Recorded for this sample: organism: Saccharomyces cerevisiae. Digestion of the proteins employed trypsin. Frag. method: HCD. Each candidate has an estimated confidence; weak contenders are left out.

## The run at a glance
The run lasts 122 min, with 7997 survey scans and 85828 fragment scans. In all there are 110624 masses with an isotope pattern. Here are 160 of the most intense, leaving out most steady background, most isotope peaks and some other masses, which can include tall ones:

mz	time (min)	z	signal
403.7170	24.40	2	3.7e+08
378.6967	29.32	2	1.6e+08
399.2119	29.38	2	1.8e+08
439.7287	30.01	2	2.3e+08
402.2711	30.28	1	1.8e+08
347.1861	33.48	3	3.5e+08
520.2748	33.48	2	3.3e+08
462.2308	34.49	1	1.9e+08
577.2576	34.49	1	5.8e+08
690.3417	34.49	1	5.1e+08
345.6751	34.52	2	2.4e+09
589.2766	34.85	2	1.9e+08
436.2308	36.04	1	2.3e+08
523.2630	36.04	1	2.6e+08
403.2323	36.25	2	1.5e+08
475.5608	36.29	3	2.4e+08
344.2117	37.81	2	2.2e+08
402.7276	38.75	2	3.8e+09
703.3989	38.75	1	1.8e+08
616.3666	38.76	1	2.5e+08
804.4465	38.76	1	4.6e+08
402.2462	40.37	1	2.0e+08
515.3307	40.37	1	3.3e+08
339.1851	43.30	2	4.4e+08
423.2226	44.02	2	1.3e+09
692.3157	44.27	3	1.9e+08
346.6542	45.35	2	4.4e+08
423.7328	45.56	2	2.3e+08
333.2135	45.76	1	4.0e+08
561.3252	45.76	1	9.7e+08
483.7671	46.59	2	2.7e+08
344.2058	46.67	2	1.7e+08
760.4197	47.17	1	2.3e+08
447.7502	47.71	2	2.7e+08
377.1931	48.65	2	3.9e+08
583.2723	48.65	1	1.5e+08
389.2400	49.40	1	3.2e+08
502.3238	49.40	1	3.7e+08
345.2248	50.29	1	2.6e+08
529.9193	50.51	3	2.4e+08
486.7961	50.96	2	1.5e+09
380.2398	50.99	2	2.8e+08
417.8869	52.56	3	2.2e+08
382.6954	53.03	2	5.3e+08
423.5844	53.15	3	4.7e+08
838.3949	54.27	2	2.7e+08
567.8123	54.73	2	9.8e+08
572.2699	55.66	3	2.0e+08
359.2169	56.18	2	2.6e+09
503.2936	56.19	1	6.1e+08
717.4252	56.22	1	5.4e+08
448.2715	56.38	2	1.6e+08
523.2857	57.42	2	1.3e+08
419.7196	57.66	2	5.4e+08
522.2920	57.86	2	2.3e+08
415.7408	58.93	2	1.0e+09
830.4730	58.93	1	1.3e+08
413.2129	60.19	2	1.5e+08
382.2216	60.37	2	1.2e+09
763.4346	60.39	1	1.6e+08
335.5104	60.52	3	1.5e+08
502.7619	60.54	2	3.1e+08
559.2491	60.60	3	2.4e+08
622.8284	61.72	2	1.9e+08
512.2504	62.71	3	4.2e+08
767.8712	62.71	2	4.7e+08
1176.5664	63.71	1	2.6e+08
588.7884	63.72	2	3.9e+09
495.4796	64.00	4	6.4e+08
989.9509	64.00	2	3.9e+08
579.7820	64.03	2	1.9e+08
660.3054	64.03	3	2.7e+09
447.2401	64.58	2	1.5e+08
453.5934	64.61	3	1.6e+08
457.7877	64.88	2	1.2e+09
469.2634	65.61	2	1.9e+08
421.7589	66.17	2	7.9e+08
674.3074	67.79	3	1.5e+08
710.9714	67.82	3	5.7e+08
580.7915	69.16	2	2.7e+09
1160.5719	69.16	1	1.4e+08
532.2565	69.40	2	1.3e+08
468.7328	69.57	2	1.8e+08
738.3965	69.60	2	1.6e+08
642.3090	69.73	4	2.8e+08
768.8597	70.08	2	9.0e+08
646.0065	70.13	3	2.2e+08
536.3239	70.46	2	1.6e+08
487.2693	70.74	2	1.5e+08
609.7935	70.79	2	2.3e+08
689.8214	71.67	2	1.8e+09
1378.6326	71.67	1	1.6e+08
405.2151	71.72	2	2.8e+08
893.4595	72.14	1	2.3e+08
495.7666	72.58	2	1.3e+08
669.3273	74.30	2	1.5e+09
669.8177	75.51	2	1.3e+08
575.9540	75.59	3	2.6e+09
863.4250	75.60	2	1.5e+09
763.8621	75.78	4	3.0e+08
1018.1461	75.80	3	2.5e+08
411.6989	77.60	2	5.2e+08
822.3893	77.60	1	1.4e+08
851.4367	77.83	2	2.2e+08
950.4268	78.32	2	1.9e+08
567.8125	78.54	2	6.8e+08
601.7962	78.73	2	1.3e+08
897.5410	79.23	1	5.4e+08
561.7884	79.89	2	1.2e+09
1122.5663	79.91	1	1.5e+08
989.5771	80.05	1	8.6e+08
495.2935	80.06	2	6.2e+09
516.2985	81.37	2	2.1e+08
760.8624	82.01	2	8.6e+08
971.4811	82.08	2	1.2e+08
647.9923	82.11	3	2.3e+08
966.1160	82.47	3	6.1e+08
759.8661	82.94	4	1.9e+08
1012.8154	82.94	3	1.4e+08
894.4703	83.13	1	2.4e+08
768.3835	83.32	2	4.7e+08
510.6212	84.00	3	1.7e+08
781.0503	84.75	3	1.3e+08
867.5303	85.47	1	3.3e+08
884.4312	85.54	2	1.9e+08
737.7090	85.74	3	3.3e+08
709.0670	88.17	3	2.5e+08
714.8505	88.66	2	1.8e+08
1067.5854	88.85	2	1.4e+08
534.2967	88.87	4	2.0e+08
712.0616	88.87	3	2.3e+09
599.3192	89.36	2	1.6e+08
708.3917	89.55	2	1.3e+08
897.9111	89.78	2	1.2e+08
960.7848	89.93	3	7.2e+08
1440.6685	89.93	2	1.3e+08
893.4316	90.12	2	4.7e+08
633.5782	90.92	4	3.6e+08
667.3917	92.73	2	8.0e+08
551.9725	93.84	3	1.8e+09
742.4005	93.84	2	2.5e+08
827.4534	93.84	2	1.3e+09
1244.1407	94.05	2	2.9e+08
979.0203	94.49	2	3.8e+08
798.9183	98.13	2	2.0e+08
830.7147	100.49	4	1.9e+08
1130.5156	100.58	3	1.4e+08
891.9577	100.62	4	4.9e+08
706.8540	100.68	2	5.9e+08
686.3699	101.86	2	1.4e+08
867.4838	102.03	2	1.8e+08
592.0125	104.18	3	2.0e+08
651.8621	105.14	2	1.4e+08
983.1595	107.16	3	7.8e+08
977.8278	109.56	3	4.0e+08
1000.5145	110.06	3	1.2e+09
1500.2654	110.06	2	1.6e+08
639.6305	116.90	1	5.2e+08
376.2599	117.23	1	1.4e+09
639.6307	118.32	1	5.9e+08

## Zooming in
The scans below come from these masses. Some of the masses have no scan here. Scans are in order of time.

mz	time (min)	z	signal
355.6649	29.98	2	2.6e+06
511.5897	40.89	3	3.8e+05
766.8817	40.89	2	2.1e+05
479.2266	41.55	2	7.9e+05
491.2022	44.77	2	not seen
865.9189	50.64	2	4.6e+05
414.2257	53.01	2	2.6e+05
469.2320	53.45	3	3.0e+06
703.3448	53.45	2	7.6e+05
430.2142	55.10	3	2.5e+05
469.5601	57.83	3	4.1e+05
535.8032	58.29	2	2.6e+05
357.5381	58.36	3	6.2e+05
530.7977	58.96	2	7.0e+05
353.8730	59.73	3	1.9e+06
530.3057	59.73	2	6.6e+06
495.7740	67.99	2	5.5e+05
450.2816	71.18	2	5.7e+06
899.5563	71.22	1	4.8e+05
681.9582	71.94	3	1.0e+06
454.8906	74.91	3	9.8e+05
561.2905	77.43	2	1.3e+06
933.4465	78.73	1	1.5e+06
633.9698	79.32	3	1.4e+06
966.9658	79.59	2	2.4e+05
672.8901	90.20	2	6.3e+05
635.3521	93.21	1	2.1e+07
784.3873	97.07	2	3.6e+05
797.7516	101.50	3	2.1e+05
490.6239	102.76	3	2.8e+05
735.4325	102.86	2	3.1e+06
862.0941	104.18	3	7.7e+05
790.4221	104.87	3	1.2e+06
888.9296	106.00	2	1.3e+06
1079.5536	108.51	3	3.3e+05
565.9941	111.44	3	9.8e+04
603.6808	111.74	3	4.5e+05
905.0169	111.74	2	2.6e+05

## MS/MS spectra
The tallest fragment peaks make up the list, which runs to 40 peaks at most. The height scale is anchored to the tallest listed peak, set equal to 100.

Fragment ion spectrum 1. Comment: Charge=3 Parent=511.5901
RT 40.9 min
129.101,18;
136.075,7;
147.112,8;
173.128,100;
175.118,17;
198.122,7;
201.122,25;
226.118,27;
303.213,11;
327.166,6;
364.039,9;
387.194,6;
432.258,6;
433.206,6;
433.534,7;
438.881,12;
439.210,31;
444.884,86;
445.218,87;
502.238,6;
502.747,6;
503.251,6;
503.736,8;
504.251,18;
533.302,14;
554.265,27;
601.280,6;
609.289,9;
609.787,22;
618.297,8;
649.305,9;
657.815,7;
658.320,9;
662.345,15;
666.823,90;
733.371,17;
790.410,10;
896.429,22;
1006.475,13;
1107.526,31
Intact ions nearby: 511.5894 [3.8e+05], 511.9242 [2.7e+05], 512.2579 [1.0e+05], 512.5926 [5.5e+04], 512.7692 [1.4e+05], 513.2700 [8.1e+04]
Peptide call: TVPQTSEQETEKR
How sure: secure
Alternatives: none in contention
Peak labels: a(2) = 173.128, y(1) = 175.118, int(PQ-CO) = 198.122, b(2) = 201.122, int(PQ) = 226.118, y(2) = 303.213, int(PQT) = 327.166, y(6)-NH3++ = 387.194, y(3) = 432.258, y(11)+++ = 444.884, y(11)+++ 13C = 445.218, y(8)++ = 503.736, y(4) = 533.302, y(9)++ = 554.265, y(10)-H2O++ = 609.289, y(10)-NH3++ = 609.787, y(10)++ = 618.297, y(11)-H2O++ = 657.815, y(11)-H2O++ 13C = 658.320, y(5) = 662.345, y(11)++ = 666.823, y(6) = 790.410, y(8) = 1006.475, y(9) = 1107.526

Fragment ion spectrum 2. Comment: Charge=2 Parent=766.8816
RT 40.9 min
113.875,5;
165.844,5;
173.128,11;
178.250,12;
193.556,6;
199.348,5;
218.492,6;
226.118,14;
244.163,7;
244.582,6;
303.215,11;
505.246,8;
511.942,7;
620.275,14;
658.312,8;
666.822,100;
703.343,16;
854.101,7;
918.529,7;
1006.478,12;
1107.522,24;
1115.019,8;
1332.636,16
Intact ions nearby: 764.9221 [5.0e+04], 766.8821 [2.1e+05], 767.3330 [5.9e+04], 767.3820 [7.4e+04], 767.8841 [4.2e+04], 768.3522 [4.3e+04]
Same neutral mass as scan 1, at another charge and at about the same time. The peaks in common include that scan's y(2), y(8), y(9) and y(11)++.
Peptide call: TVPQTSEQETEKR
How sure: probable
Alternatives: none in contention
Peak labels: a(2) = 173.128, int(PQ) = 226.118, y(2) = 303.215, y(11)-NH3++ = 658.312, y(11)++ = 666.822, y(8) = 1006.478, y(9) = 1107.522, y(11) = 1332.636

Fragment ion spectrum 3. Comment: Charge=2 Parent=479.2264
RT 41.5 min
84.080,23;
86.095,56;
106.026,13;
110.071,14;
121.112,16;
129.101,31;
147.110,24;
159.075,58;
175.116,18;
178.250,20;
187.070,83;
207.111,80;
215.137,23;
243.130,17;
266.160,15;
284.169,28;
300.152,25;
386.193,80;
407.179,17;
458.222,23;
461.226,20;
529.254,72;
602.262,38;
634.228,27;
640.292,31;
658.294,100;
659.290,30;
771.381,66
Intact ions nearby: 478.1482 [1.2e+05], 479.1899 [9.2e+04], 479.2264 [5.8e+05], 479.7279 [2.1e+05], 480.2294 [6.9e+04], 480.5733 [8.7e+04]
Peptide call: DALEAC[+71.0371]HK
How sure: probable
Alternatives: none in contention
Peak labels: imm. K-NH3 = 84.080, imm. L/I = 86.095, imm. H = 110.071, y(1)-H2O = 129.101, y(1) = 147.110, a(2) = 159.075, b(2) = 187.070, y(2)-H2O = 266.160, y(2) = 284.169, b(3) = 300.152, y(6)++ = 386.193, y(3) = 458.222, y(4) = 529.254, y(5)-H2O = 640.292, y(5) = 658.294, y(6) = 771.381

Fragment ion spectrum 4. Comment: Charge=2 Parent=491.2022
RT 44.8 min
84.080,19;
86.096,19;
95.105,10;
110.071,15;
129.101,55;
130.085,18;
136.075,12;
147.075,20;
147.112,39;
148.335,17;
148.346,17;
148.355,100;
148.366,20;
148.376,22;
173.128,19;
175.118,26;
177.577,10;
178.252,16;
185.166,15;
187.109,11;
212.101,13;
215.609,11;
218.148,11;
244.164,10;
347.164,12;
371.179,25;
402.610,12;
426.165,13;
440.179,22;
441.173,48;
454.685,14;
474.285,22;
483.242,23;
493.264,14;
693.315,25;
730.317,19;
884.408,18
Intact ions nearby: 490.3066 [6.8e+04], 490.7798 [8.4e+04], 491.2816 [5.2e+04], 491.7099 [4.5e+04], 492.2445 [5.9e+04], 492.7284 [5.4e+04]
Peptide call: no confident match

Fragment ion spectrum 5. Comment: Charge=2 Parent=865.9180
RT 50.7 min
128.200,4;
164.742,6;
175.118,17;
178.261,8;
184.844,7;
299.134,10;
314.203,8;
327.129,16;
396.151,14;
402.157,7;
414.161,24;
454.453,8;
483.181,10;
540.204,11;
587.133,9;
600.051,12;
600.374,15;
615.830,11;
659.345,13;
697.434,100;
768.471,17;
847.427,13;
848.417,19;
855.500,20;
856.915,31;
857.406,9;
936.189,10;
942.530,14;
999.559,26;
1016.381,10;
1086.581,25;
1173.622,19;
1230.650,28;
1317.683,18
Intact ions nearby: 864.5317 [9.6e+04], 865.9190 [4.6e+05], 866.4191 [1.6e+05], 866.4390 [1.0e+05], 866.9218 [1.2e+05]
Peptide call: [-17.0265]-QGSASSGSSGSSAPPSIKR
How sure: secure
Alternatives: none in contention
Peak labels: y(1) = 175.118, a(4) = 299.134, b(4) = 327.129, b(5)-H2O = 396.151, b(5) = 414.161, b(6)-H2O = 483.181, b(7)-H2O = 540.204, y(5) = 600.374, y(13)++ = 615.830, y(14)++ = 659.345, y(6) = 697.434, y(7) = 768.471, y(8) = 855.500, precursor-H2O++ = 856.915, precursor-NH3++ = 857.406, y(9) = 942.530, y(10) = 999.559, b(13)-H2O = 1016.381, y(11) = 1086.581, y(12) = 1173.622, y(13) = 1230.650, y(14) = 1317.683

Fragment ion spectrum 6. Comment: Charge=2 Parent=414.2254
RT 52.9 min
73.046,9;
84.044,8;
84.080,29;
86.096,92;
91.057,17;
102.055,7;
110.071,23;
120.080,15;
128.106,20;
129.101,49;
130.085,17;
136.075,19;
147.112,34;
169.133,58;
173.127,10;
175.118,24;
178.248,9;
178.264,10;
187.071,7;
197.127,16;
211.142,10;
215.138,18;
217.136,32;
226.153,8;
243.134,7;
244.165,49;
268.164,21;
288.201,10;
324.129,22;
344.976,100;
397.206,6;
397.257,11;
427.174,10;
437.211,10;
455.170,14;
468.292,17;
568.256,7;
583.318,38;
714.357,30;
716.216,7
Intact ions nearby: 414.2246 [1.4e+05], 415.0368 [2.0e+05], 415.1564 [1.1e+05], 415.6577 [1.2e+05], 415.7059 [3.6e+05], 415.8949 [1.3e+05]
Peptide call: LMDAHLK
How sure: secure
Alternatives: none in contention
Peak labels: imm. K-NH3 = 84.080, imm. L/I = 86.096, imm. H = 110.071, y(1)-H2O = 129.101, y(1)-NH3 = 130.085, y(1) = 147.112, a(2) = 217.136, int(DAH) = 324.129, y(3) = 397.257, int(DAHL) = 437.211, int(MDAH) = 455.170, y(4) = 468.292, b(5) = 568.256, y(5) = 583.318, y(6) = 714.357

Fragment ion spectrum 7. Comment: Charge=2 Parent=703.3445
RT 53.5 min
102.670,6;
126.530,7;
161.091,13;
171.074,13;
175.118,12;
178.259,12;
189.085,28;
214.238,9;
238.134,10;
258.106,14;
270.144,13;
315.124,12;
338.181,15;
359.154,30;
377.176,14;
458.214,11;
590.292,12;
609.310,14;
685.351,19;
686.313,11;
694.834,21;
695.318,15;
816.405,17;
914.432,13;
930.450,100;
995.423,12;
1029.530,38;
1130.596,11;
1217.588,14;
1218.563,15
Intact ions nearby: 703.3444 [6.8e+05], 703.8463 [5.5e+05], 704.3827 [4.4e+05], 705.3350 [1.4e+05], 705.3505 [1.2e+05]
Peptide call: STSTVNLNNHYR
How sure: secure
Alternatives: none in contention
Peak labels: a(2) = 161.091, b(2)-H2O = 171.074, y(1) = 175.118, b(2) = 189.085, b(3)-H2O = 258.106, y(2) = 338.181, b(4)-H2O = 359.154, y(3)-NH3 = 458.214, y(10)++ = 609.310, b(7)-H2O = 685.351, y(5)-NH3 = 686.313, precursor-NH3++ = 694.834, y(6) = 816.405, b(9)-NH3 = 914.432, y(7) = 930.450, y(8) = 1029.530, y(10) = 1217.588

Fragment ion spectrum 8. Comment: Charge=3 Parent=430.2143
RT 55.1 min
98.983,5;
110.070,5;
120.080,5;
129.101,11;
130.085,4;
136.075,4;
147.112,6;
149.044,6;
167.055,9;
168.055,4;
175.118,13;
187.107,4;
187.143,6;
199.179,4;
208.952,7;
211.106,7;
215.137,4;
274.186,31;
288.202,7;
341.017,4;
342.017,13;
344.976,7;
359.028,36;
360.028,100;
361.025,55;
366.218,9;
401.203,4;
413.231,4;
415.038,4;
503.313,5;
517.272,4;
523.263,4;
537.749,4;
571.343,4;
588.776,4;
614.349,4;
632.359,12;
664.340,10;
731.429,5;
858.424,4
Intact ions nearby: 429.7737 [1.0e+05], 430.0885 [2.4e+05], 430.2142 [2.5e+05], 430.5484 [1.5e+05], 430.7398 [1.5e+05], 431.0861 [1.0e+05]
Peptide call: ITSEGHFQDVR
How sure: secure
Alternatives: none in contention
Peak labels: imm. H = 110.070, imm. F = 120.080, y(1) = 175.118, a(2) = 187.143, b(2) = 215.137, y(2) = 274.186, y(6)++ = 401.203, y(4) = 517.272, y(9)++ = 537.749, y(5) = 664.340, y(7) = 858.424

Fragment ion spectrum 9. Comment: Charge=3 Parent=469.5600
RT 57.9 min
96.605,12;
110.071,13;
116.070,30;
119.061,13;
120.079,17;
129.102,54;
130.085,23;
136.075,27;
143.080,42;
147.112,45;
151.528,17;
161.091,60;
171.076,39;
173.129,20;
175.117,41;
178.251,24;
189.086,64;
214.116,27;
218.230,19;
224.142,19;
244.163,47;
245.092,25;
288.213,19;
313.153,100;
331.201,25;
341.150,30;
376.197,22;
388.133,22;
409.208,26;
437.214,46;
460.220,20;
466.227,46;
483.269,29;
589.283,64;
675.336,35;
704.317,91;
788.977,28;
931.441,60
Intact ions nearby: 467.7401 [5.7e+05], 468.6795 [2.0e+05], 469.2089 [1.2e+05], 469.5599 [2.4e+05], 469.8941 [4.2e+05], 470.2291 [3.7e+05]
Peptide call: STSTVNLN[+0.9840]NHYR
How sure: outside chance
Alternatives: none in contention
Peak labels: imm. H = 110.071, imm. Y = 136.075, a(2) = 161.091, b(2)-H2O = 171.076, y(1) = 175.117, b(2) = 189.086, y(6)++ = 409.208, y(7)++ = 466.227, y(4) = 589.283, y(5) = 704.317, y(7) = 931.441

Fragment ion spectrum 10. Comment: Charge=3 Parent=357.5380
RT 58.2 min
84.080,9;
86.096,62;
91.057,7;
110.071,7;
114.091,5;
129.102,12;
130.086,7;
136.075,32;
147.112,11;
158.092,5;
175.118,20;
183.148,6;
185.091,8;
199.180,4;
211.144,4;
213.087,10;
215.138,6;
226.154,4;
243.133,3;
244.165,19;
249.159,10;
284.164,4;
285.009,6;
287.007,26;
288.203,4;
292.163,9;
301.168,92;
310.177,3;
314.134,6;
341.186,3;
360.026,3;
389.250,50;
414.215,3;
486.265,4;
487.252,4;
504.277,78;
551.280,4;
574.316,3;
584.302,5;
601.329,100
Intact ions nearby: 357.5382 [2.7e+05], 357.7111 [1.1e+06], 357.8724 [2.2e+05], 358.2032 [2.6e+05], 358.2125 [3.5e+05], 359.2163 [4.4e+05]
Peptide call: YILNHSVPK
How sure: probable
Alternatives: none in contention
Peak labels: imm. K-NH3 = 84.080, imm. L/I = 86.096, imm. H = 110.071, y(1)-H2O = 129.102, y(1)-NH3 = 130.086, imm. Y = 136.075, y(1) = 147.112, y(2)-H2O = 226.154, y(2) = 244.165, a(2) = 249.159, y(5)++ = 284.164, y(6)++ = 341.186, b(4)-H2O = 486.265, b(4)-NH3 = 487.252, b(4) = 504.277

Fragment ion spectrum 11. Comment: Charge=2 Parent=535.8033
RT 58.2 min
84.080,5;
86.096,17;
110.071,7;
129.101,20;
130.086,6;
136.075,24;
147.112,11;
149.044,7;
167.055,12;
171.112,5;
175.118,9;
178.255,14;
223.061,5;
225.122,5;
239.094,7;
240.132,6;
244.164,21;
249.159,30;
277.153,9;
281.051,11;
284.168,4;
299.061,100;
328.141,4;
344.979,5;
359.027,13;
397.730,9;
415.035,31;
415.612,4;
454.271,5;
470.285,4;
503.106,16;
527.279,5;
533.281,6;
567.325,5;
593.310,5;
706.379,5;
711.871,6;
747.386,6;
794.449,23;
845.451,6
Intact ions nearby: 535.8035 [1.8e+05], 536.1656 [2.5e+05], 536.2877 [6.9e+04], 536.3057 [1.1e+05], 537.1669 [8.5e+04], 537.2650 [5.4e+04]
Same neutral mass as scan 10, at another charge and at about the same time. Recurring here: scan 10's y(1), y(2) and y(5)++.
Peptide call: YILNHSVPK
How sure: probable
Alternatives: none in contention
Peak labels: imm. K-NH3 = 84.080, imm. L/I = 86.096, imm. H = 110.071, y(1)-H2O = 129.101, y(1)-NH3 = 130.086, imm. Y = 136.075, y(1) = 147.112, y(2) = 244.164, a(2) = 249.159, b(2) = 277.153, y(5)++ = 284.168, y(7)++ = 397.730, y(8)++ = 454.271, y(5) = 567.325, y(7) = 794.449

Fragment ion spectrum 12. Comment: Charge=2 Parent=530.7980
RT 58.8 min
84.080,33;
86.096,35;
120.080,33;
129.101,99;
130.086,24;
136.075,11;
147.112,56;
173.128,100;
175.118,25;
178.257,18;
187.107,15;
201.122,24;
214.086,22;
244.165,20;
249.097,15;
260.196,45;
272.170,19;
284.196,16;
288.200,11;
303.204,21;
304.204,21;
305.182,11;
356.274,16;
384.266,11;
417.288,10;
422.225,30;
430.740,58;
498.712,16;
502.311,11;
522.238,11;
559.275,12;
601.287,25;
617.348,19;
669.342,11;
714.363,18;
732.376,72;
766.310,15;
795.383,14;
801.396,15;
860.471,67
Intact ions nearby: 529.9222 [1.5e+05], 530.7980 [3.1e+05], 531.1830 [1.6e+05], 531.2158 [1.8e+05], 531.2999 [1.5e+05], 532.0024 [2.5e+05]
Peptide call: SIKN[+0.9840]DIEIK
How sure: secure
Alternatives: none in contention
Peak labels: imm. K-NH3 = 84.080, imm. L/I = 86.096, y(1)-H2O = 129.101, y(1)-NH3 = 130.086, y(1) = 147.112, a(2) = 173.128, b(2) = 201.122, y(2) = 260.196, y(7)-NH3++ = 422.225, y(7)++ = 430.740, b(5) = 559.275, y(5) = 617.348, y(6)-H2O = 714.363, y(6) = 732.376, b(7) = 801.396, y(7) = 860.471

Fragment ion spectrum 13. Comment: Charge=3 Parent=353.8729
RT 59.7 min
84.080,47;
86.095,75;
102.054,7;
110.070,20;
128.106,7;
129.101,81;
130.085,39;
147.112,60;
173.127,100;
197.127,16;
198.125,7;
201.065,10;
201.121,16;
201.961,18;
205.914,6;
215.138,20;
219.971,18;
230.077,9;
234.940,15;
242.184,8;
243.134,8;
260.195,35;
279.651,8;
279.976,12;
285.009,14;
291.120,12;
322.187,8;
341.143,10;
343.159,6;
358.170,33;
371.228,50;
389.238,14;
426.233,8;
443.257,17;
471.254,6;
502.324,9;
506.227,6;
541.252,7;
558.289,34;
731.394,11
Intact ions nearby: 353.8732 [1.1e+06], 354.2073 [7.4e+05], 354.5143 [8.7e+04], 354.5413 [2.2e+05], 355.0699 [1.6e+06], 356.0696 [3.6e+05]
Relative to scan 12, the neutral mass is about 0.98 Da lighter. The peaks in common include that scan's b(2), y(1) and y(2). Moved by the same mass: that scan's b(5) to 558.289, y(6) to 731.394.
Peptide call: SIKNDIEIK
How sure: secure
Alternatives: none in contention
Peak labels: imm. K-NH3 = 84.080, imm. L/I = 86.095, imm. E = 102.054, y(1)-H2O = 129.101, y(1)-NH3 = 130.085, y(1) = 147.112, a(2) = 173.127, b(2) = 201.121, int(IE-CO) = 215.138, int(ND) = 230.077, y(2)-H2O = 242.184, int(IE) = 243.134, y(2) = 260.195, b(5)++ = 279.651, int(NDI) = 343.159, int(KND) = 358.170, y(3)-H2O = 371.228, y(3) = 389.238, b(4)-NH3 = 426.233, b(4) = 443.257, int(IKND) = 471.254, y(4) = 502.324, b(5)-NH3 = 541.252, b(5) = 558.289, y(6) = 731.394

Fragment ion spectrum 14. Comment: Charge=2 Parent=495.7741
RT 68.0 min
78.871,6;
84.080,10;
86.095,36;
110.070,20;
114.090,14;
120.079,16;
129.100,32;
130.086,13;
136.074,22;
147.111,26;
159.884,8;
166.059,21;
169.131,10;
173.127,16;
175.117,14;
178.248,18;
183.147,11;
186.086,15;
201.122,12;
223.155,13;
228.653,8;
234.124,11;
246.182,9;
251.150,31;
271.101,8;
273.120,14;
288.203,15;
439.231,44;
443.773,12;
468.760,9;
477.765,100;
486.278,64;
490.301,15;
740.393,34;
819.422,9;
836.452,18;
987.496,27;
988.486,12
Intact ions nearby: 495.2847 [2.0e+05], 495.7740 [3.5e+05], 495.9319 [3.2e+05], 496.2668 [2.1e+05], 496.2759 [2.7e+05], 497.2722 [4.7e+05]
Peptide call: LHYSPFVK
How sure: secure
Alternatives: none in contention
Peak labels: imm. K-NH3 = 84.080, imm. L/I = 86.095, imm. H = 110.070, imm. F = 120.079, y(1)-H2O = 129.100, y(1)-NH3 = 130.086, imm. Y = 136.074, y(1) = 147.111, a(2) = 223.155, y(2) = 246.182, b(2) = 251.150, y(7)++ = 439.231, y(4) = 490.301, y(6) = 740.393

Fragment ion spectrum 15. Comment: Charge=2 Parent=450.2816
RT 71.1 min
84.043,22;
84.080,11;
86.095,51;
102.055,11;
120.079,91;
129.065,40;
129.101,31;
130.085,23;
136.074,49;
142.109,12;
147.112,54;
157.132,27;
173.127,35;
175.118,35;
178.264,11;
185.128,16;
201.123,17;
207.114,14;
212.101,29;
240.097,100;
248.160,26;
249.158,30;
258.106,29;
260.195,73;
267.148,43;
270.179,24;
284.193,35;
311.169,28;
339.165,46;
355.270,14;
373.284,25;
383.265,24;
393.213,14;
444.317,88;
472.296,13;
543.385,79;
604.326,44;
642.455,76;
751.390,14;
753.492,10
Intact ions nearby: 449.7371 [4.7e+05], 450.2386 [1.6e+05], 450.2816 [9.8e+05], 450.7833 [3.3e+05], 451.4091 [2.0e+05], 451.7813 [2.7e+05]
Peptide call: EQVVAIIK
How sure: secure
Alternatives: none in contention
Peak labels: imm. E-H2O = 84.043, imm. K-NH3 = 84.080, imm. L/I = 86.095, a(1) = 102.055, y(1)-H2O = 129.101, y(1)-NH3 = 130.085, y(1) = 147.112, int(AI-CO) = 157.132, int(AI) = 185.128, b(2)-H2O = 240.097, b(2) = 258.106, y(2) = 260.195, int(VVA) = 270.179, int(VAI) = 284.193, b(3)-H2O = 339.165, y(3)-H2O = 355.270, y(3) = 373.284, int(VVAI) = 383.265, y(4) = 444.317, y(5) = 543.385, y(6) = 642.455, y(7)-NH3 = 753.492

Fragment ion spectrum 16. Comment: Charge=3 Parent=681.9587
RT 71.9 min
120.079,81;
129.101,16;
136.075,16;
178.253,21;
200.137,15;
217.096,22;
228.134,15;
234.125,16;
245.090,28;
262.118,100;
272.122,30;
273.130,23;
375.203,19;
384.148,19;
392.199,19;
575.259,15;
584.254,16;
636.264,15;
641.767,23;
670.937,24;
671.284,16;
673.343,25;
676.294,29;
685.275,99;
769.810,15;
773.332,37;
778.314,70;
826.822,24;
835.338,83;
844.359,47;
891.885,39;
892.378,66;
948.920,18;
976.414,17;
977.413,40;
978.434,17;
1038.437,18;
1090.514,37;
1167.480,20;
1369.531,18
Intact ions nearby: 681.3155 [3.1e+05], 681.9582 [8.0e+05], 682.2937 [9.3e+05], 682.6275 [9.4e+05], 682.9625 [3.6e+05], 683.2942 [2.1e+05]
Peptide call: FNLNWSDEGHAHEDC[+71.0371]AK
How sure: probable
Alternatives: none in contention
Peak labels: imm. F = 120.079, y(1)-H2O = 129.101, y(2)-H2O = 200.137, int(NL) = 228.134, a(2) = 234.125, b(2)-NH3 = 245.090, b(2) = 262.118, b(3) = 375.203, y(3) = 392.199, y(10)++ = 584.254, y(5) = 636.264, y(11)++ = 641.767, precursor-NH3+++ = 676.294, y(12)++ = 685.275, y(13)-NH3++ = 769.810, y(6) = 773.332, y(13)++ = 778.314, y(14)-NH3++ = 826.822, y(14)++ = 835.338, y(7) = 844.359, y(15)++ = 891.885, y(9) = 1038.437, y(10) = 1167.480, y(12) = 1369.531

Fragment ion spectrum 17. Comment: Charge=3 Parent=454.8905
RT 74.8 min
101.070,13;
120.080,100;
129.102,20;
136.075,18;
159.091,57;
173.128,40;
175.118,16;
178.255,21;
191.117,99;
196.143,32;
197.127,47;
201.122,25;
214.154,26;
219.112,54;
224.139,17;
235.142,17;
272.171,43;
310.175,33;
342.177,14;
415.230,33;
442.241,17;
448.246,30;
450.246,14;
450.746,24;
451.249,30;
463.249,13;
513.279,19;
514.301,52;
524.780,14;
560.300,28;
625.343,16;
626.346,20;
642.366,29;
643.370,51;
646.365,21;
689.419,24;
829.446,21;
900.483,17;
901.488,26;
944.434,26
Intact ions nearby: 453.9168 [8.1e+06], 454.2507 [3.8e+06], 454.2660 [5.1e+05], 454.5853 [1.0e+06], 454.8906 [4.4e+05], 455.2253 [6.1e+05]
Peptide call: AFTVEDKFDYK
How sure: probable
Alternatives: none in contention
Peak labels: imm. F = 120.080, y(1)-H2O = 129.102, imm. Y = 136.075, a(2) = 191.117, b(2) = 219.112, y(2) = 310.175, y(5)-NH3++ = 342.177, y(7) = 944.434

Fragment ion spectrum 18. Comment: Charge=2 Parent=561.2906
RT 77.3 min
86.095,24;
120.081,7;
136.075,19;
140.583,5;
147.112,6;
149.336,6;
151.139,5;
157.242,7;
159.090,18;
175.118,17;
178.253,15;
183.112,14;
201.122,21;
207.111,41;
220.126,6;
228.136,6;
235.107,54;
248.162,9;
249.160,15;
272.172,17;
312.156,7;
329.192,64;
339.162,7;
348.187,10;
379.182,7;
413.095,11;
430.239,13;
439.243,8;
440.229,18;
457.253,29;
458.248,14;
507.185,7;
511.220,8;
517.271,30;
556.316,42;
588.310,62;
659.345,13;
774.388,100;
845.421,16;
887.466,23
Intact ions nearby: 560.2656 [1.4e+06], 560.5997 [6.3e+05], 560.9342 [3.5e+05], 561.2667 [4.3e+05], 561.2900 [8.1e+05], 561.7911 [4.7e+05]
Peptide call: AYIWASGTPR
How sure: secure
Alternatives: none in contention
Peak labels: imm. L/I = 86.095, imm. Y = 136.075, imm. W = 159.090, y(1) = 175.118, a(2) = 207.111, b(2) = 235.107, y(2) = 272.172, b(3) = 348.187, y(7)-NH3++ = 379.182, y(4) = 430.239, y(5) = 517.271, y(6) = 588.310, y(7) = 774.388, y(8) = 887.466

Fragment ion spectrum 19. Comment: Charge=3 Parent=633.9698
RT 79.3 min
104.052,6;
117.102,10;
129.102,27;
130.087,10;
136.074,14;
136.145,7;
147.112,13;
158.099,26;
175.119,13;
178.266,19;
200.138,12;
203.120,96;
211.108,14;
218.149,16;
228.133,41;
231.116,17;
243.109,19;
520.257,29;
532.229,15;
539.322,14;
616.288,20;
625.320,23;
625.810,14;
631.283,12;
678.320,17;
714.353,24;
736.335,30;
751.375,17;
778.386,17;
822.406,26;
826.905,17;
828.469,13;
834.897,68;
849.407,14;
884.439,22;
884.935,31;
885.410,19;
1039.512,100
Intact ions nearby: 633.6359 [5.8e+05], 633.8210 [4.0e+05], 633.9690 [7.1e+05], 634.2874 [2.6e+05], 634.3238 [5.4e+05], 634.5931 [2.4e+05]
Peptide call: unknown

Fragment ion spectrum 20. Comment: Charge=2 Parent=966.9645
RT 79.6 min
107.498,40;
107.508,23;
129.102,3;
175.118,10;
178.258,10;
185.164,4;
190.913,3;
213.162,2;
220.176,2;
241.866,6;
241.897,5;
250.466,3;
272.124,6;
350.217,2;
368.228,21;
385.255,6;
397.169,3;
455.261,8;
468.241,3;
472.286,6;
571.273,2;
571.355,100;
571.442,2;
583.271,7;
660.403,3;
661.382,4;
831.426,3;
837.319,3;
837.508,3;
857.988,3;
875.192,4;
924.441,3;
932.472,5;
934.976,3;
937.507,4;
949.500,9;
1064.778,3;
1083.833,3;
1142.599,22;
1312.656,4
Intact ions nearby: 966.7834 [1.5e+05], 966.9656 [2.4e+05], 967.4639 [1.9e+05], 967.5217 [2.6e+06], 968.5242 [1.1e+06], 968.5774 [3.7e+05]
Peptide call: VINDDSM[+15.9949]PITGEVLEER
How sure: probable
Alternatives: none in contention
Peak labels: y(1) = 175.118, a(2) = 185.164, b(2) = 213.162, y(7) = 831.426, y(8) = 932.472, precursor-CH4SO++ = 934.976, y(10) = 1142.599

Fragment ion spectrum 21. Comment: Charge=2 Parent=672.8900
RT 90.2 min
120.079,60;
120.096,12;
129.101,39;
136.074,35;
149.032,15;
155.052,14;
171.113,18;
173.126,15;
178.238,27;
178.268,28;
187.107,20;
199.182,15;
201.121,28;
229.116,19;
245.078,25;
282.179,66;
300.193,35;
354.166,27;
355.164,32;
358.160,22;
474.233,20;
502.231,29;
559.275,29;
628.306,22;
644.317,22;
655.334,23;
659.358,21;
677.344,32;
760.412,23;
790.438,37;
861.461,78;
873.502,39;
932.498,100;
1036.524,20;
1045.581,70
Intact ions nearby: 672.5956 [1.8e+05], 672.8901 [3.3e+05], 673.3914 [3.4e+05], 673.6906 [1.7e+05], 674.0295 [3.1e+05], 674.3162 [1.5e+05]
Peptide call: VSILAAIDEASKK
How sure: secure
Alternatives: none in contention
Peak labels: y(1)-H2O = 129.101, b(2) = 187.107, b(3)-H2O = 282.179, b(3) = 300.193, int(IDE) = 358.160, y(6) = 677.344, y(7) = 790.438, y(8) = 861.461, y(9) = 932.498, y(10) = 1045.581

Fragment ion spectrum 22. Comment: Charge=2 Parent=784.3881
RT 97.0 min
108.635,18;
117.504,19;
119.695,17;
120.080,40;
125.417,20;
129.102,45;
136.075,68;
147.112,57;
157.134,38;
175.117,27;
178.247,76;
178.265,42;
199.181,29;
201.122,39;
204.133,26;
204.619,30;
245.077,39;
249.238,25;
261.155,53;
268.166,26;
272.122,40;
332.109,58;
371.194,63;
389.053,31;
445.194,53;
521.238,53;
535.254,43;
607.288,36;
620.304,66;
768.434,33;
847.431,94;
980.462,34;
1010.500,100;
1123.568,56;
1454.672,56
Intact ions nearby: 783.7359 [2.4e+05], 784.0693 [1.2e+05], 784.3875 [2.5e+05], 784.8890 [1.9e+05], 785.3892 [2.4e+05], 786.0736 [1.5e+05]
Peptide call: ISDEIYNIVMENK
How sure: secure
Alternatives: none in contention
Peak labels: y(1)-H2O = 129.102, imm. Y = 136.075, y(1) = 147.112, b(2) = 201.122, int(DE) = 245.077, y(2) = 261.155, int(SDE) = 332.109, b(4) = 445.194, y(4) = 521.238, y(5) = 620.304, y(7) = 847.431, y(8) = 1010.500, y(9) = 1123.568, y(12) = 1454.672

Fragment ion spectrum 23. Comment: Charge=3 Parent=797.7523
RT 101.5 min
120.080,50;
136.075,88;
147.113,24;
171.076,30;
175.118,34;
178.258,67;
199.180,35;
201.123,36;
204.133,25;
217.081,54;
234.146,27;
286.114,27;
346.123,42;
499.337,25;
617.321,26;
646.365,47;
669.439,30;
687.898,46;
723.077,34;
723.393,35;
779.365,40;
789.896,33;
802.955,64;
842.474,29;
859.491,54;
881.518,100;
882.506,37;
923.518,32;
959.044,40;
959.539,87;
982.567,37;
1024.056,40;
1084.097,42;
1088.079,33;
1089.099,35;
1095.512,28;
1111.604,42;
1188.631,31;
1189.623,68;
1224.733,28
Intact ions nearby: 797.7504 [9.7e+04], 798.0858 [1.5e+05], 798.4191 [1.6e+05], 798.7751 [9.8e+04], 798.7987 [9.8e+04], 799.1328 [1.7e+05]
Peptide call: TDEEAQIVVDSLRPYTVQLSK
How sure: probable
Alternatives: none in contention
Peak labels: imm. Y = 136.075, y(1) = 147.113, b(2) = 217.081, y(2) = 234.146, b(3) = 346.123, y(11)++ = 646.365, y(14)++ = 802.955, y(15)++ = 859.491, y(16)++ = 923.518, y(17)++ = 959.044, y(17)++ 13C = 959.539, y(19)++ = 1088.079

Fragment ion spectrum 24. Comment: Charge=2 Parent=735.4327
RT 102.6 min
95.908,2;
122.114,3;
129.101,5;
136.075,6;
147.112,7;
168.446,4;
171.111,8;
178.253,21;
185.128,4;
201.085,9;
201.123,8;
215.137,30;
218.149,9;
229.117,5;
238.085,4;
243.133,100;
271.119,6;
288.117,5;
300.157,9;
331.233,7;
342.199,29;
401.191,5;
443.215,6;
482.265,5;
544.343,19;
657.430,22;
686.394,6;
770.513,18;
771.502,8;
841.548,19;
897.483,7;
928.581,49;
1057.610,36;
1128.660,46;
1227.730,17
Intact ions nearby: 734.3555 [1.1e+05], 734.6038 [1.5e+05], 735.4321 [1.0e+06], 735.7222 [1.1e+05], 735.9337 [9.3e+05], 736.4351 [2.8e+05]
Peptide call: LEVAESAIINVLAK
How sure: secure
Alternatives: none in contention
Peak labels: y(1)-H2O = 129.101, y(1) = 147.112, int(VA) = 171.111, int(AI) = 185.128, int(AE) = 201.085, y(2)-NH3 = 201.123, a(2) = 215.137, y(2) = 218.149, int(EV) = 229.117, b(2) = 243.133, int(AES) = 288.117, int(EVA) = 300.157, y(3) = 331.233, b(3) = 342.199, y(5) = 544.343, y(6) = 657.430, y(7) = 770.513, y(8) = 841.548, y(9) = 928.581, y(10) = 1057.610, y(11) = 1128.660, y(12) = 1227.730

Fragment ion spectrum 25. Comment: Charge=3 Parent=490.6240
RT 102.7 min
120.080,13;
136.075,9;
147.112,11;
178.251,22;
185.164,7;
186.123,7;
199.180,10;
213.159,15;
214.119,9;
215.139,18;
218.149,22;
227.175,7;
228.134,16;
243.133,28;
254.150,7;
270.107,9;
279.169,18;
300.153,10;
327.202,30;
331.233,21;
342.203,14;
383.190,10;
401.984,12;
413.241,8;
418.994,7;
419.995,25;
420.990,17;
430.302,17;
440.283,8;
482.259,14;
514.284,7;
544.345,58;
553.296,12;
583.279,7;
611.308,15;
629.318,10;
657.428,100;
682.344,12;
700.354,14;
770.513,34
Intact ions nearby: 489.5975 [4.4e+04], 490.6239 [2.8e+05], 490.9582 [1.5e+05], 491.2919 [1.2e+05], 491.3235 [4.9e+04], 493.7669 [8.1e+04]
The same neutral mass as scan 24, in a different charge state and at about the same time. Shared peaks include that scan's b(2), b(3), y(1), y(2), y(3), y(5), y(6) and y(7).
Peptide call: LEVAESAIINVLAK
How sure: secure
Alternatives: none in contention
Peak labels: y(1) = 147.112, int(VL-CO) = 185.164, int(NV-CO) = 186.123, int(II-CO) = 199.180, int(VL) = 213.159, int(NV) = 214.119, a(2) = 215.139, y(2) = 218.149, int(II) = 227.175, int(IN) = 228.134, b(2) = 243.133, int(EVA) = 300.153, int(INV) = 327.202, y(3) = 331.233, b(3) = 342.203, b(4) = 413.241, y(4) = 430.302, int(IINV) = 440.283, y(5) = 544.345, b(6)-H2O = 611.308, b(6) = 629.318, y(6) = 657.428, b(7)-H2O = 682.344, b(7) = 700.354, y(7) = 770.513

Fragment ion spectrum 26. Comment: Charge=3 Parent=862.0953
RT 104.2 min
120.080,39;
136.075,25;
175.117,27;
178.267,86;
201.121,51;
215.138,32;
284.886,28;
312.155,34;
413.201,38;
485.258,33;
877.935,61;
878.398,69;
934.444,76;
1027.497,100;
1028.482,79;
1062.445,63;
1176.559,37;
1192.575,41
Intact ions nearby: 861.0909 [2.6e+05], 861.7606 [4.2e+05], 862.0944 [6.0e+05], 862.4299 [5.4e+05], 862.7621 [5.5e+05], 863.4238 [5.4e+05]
Peptide call: VTETVWLLLESHLQDEGSQENR as its M+1 isotope
How sure: probable
Alternatives: none in contention
Peak labels: y(1) = 175.117, b(2) = 201.121, b(3)-H2O = 312.155, b(4)-H2O = 413.201, y(15)++ = 877.935, y(16)++ = 934.444, y(17)++ = 1027.497, y(9) = 1062.445

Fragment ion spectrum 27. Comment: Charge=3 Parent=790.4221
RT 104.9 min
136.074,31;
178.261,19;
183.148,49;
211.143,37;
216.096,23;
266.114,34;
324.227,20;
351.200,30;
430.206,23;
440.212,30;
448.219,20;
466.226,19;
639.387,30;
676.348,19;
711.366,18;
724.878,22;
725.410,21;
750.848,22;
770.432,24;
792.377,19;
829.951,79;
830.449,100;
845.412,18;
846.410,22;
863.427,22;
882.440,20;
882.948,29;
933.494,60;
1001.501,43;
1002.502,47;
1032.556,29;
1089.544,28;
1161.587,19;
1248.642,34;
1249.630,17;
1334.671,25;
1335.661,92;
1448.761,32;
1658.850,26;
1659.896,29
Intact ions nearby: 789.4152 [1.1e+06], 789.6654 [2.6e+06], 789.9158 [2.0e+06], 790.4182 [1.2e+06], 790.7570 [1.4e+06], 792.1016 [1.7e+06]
Peptide call: EGPLSQVPILSSEVYMTHIIR
How sure: probable
Alternatives: none in contention
Peak labels: imm. Y = 136.074, int(PL-CO) = 183.148, int(PL) = 211.143, int(SQ) = 216.096, b(3)-H2O = 266.114, int(PIL) = 324.227, b(5)-H2O = 466.226, y(5) = 639.387, b(7) = 711.366, y(12)++ = 724.878, y(6) = 770.432, y(14)++ = 829.951, y(14)++ 13C = 830.449, y(7) = 933.494, y(8) = 1032.556, b(20)-NH3++ = 1089.544, y(9) = 1161.587, y(10) = 1248.642, y(11) = 1335.661, y(12) = 1448.761

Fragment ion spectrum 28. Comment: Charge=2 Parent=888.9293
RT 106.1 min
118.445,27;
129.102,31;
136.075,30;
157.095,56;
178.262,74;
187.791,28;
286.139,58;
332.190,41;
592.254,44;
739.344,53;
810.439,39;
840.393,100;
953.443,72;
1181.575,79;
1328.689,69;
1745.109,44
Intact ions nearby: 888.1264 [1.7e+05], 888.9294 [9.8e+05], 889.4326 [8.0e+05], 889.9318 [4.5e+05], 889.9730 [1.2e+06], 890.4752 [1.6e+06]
Peptide call: GVEYFEVITFEMGQK
How sure: probable
Alternatives: none in contention
Peak labels: a(2) = 129.102, imm. Y = 136.075, b(2) = 157.095, b(3) = 286.139, y(3) = 332.190, y(6) = 739.344, y(7) = 840.393, y(10) = 1181.575

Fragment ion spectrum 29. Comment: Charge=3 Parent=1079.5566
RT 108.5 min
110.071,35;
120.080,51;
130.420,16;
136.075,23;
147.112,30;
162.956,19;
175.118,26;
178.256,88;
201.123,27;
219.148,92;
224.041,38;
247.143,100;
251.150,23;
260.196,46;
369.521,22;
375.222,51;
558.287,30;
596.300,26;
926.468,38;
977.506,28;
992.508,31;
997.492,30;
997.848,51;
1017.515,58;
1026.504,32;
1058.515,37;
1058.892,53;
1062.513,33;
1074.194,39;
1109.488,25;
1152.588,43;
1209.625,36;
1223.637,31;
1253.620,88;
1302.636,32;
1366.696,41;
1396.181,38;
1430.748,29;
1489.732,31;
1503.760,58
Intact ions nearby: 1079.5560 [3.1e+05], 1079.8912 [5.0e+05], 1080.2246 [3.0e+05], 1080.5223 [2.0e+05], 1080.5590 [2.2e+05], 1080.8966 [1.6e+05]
Peptide call: FVLSN[+0.9840]GHAVALLYSM[+15.9949]LHLTGYDLSIEDLK
How sure: favoured
Alternatives: none in contention
Peak labels: imm. H = 110.071, imm. F = 120.080, imm. Y = 136.075, y(1) = 147.112, int(LS) = 201.123, a(2) = 219.148, b(2) = 247.143, int(LH) = 251.150, y(2) = 260.196, y(3) = 375.222, b(9) = 926.468, b(18)++ = 992.508, b(10) = 997.492, y(10) = 1152.588, y(11) = 1253.620, y(12) = 1366.696, y(13) = 1503.760

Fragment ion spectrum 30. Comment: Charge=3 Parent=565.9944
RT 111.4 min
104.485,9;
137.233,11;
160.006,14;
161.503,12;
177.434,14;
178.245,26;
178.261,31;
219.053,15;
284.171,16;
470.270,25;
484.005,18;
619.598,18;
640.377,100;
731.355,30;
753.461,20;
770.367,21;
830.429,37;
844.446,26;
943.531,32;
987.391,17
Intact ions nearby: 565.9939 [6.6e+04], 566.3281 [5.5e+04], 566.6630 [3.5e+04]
Peptide call: VPDIIYELIGIVSHK
How sure: probable
Alternatives: none in contention
Peak labels: y(2) = 284.171, y(4) = 470.270, y(6) = 640.377, y(7) = 753.461, b(7) = 830.429

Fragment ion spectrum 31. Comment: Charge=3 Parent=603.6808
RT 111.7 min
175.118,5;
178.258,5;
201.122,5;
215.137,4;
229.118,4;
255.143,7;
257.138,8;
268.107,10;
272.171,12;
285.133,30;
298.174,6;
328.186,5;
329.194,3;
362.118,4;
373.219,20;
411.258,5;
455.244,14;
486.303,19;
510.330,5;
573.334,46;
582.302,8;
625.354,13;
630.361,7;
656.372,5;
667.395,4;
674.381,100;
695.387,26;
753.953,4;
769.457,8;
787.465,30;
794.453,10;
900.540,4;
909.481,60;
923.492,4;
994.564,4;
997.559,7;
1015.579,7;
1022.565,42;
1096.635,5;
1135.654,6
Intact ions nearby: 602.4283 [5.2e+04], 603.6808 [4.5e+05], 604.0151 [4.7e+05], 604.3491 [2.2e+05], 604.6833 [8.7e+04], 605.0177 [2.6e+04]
Peptide call: FHPSLLVDLLTSLTPR
How sure: secure
Alternatives: none in contention
Peak labels: y(1) = 175.118, int(SL) = 201.122, int(LT) = 215.137, int(DL) = 229.118, y(2)-NH3 = 255.143, a(2) = 257.138, y(2) = 272.171, b(2) = 285.133, int(PSL) = 298.174, int(LVD) = 328.186, y(3) = 373.219, int(PSLL) = 411.258, b(8)++ = 455.244, y(4) = 486.303, int(PSLLV) = 510.330, y(5) = 573.334, b(5) = 582.302, int(PSLLVD) = 625.354, y(6)-H2O = 656.372, a(6) = 667.395, y(6) = 674.381, b(6) = 695.387, y(14)-H2O++ = 753.953, y(7)-H2O = 769.457, y(7) = 787.465, b(7) = 794.453, b(8) = 909.481, a(9) = 994.564, y(9)-H2O = 997.559, y(9) = 1015.579, b(9) = 1022.565, y(10)-H2O = 1096.635, b(10) = 1135.654

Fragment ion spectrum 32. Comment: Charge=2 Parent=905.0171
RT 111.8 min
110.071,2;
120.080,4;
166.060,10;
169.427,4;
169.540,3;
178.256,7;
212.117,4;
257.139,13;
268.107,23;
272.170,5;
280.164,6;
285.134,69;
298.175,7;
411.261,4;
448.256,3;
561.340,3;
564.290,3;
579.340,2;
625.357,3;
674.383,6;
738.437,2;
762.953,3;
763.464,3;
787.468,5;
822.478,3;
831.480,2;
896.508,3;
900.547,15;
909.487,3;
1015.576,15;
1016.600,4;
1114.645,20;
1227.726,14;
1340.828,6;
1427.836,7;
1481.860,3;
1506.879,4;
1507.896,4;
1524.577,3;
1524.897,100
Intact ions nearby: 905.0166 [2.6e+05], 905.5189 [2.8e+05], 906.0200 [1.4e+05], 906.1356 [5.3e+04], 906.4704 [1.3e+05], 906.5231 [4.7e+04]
The same neutral mass as scan 31, at another charge and at about the same time. The peaks in common include scan 31's b(2), b(8), y(2), y(6), y(7) and y(9).
Peptide call: FHPSLLVDLLTSLTPR
How sure: secure
Alternatives: none in contention
Peak labels: imm. H = 110.071, imm. F = 120.080, a(2) = 257.139, y(2) = 272.170, int(PSL-H2O) = 280.164, b(2) = 285.134, int(PSL) = 298.175, int(PSLL) = 411.261, b(5)-H2O = 564.290, int(PSLLVD) = 625.357, y(6) = 674.383, y(14)++ = 762.953, y(7) = 787.468, y(15)-H2O++ = 822.478, y(15)++ = 831.480, precursor-NH3++ = 896.508, y(8) = 900.547, b(8) = 909.487, y(9) = 1015.576, y(10) = 1114.645, y(11) = 1227.726, y(13) = 1427.836, y(14)-H2O = 1506.879, y(14) = 1524.897

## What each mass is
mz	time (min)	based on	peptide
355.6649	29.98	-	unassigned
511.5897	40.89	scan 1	TVPQTSEQETEKR
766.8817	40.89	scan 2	TVPQTSEQETEKR
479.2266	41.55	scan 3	DALEAC[+71.0371]HK
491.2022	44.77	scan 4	unassigned
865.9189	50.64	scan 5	[-17.0265]-QGSASSGSSGSSAPPSIKR
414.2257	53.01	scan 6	LMDAHLK
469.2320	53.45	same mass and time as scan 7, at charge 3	STSTVNLNNHYR
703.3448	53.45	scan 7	STSTVNLNNHYR
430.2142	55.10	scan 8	ITSEGHFQDVR
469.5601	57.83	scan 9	STSTVNLN[+0.9840]NHYR (only a guess)
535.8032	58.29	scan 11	YILNHSVPK
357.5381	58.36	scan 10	YILNHSVPK
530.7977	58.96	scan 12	SIKN[+0.9840]DIEIK
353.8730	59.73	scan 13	SIKNDIEIK
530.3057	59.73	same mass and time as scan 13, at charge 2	SIKNDIEIK
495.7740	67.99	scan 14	LHYSPFVK
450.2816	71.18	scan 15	EQVVAIIK
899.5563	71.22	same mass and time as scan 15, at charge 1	EQVVAIIK
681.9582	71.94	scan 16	FNLNWSDEGHAHEDC[+71.0371]AK
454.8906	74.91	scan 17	AFTVEDKFDYK
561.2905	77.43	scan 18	AYIWASGTPR
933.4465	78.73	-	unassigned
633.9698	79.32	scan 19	unassigned
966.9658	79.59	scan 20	VINDDSM[+15.9949]PITGEVLEER
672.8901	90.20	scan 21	VSILAAIDEASKK
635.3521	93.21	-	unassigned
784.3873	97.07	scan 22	ISDEIYNIVMENK
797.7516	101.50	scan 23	TDEEAQIVVDSLRPYTVQLSK
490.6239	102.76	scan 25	LEVAESAIINVLAK
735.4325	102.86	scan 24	LEVAESAIINVLAK
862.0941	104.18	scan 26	VTETVWLLLESHLQDEGSQENR as its M+1 isotope
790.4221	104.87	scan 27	EGPLSQVPILSSEVYMTHIIR
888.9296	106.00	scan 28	GVEYFEVITFEMGQK
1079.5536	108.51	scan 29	FVLSN[+0.9840]GHAVALLYSM[+15.9949]LHLTGYDLSIEDLK (uncertain)
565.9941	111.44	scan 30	VPDIIYELIGIVSHK
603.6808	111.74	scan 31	FHPSLLVDLLTSLTPR
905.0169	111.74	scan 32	FHPSLLVDLLTSLTPR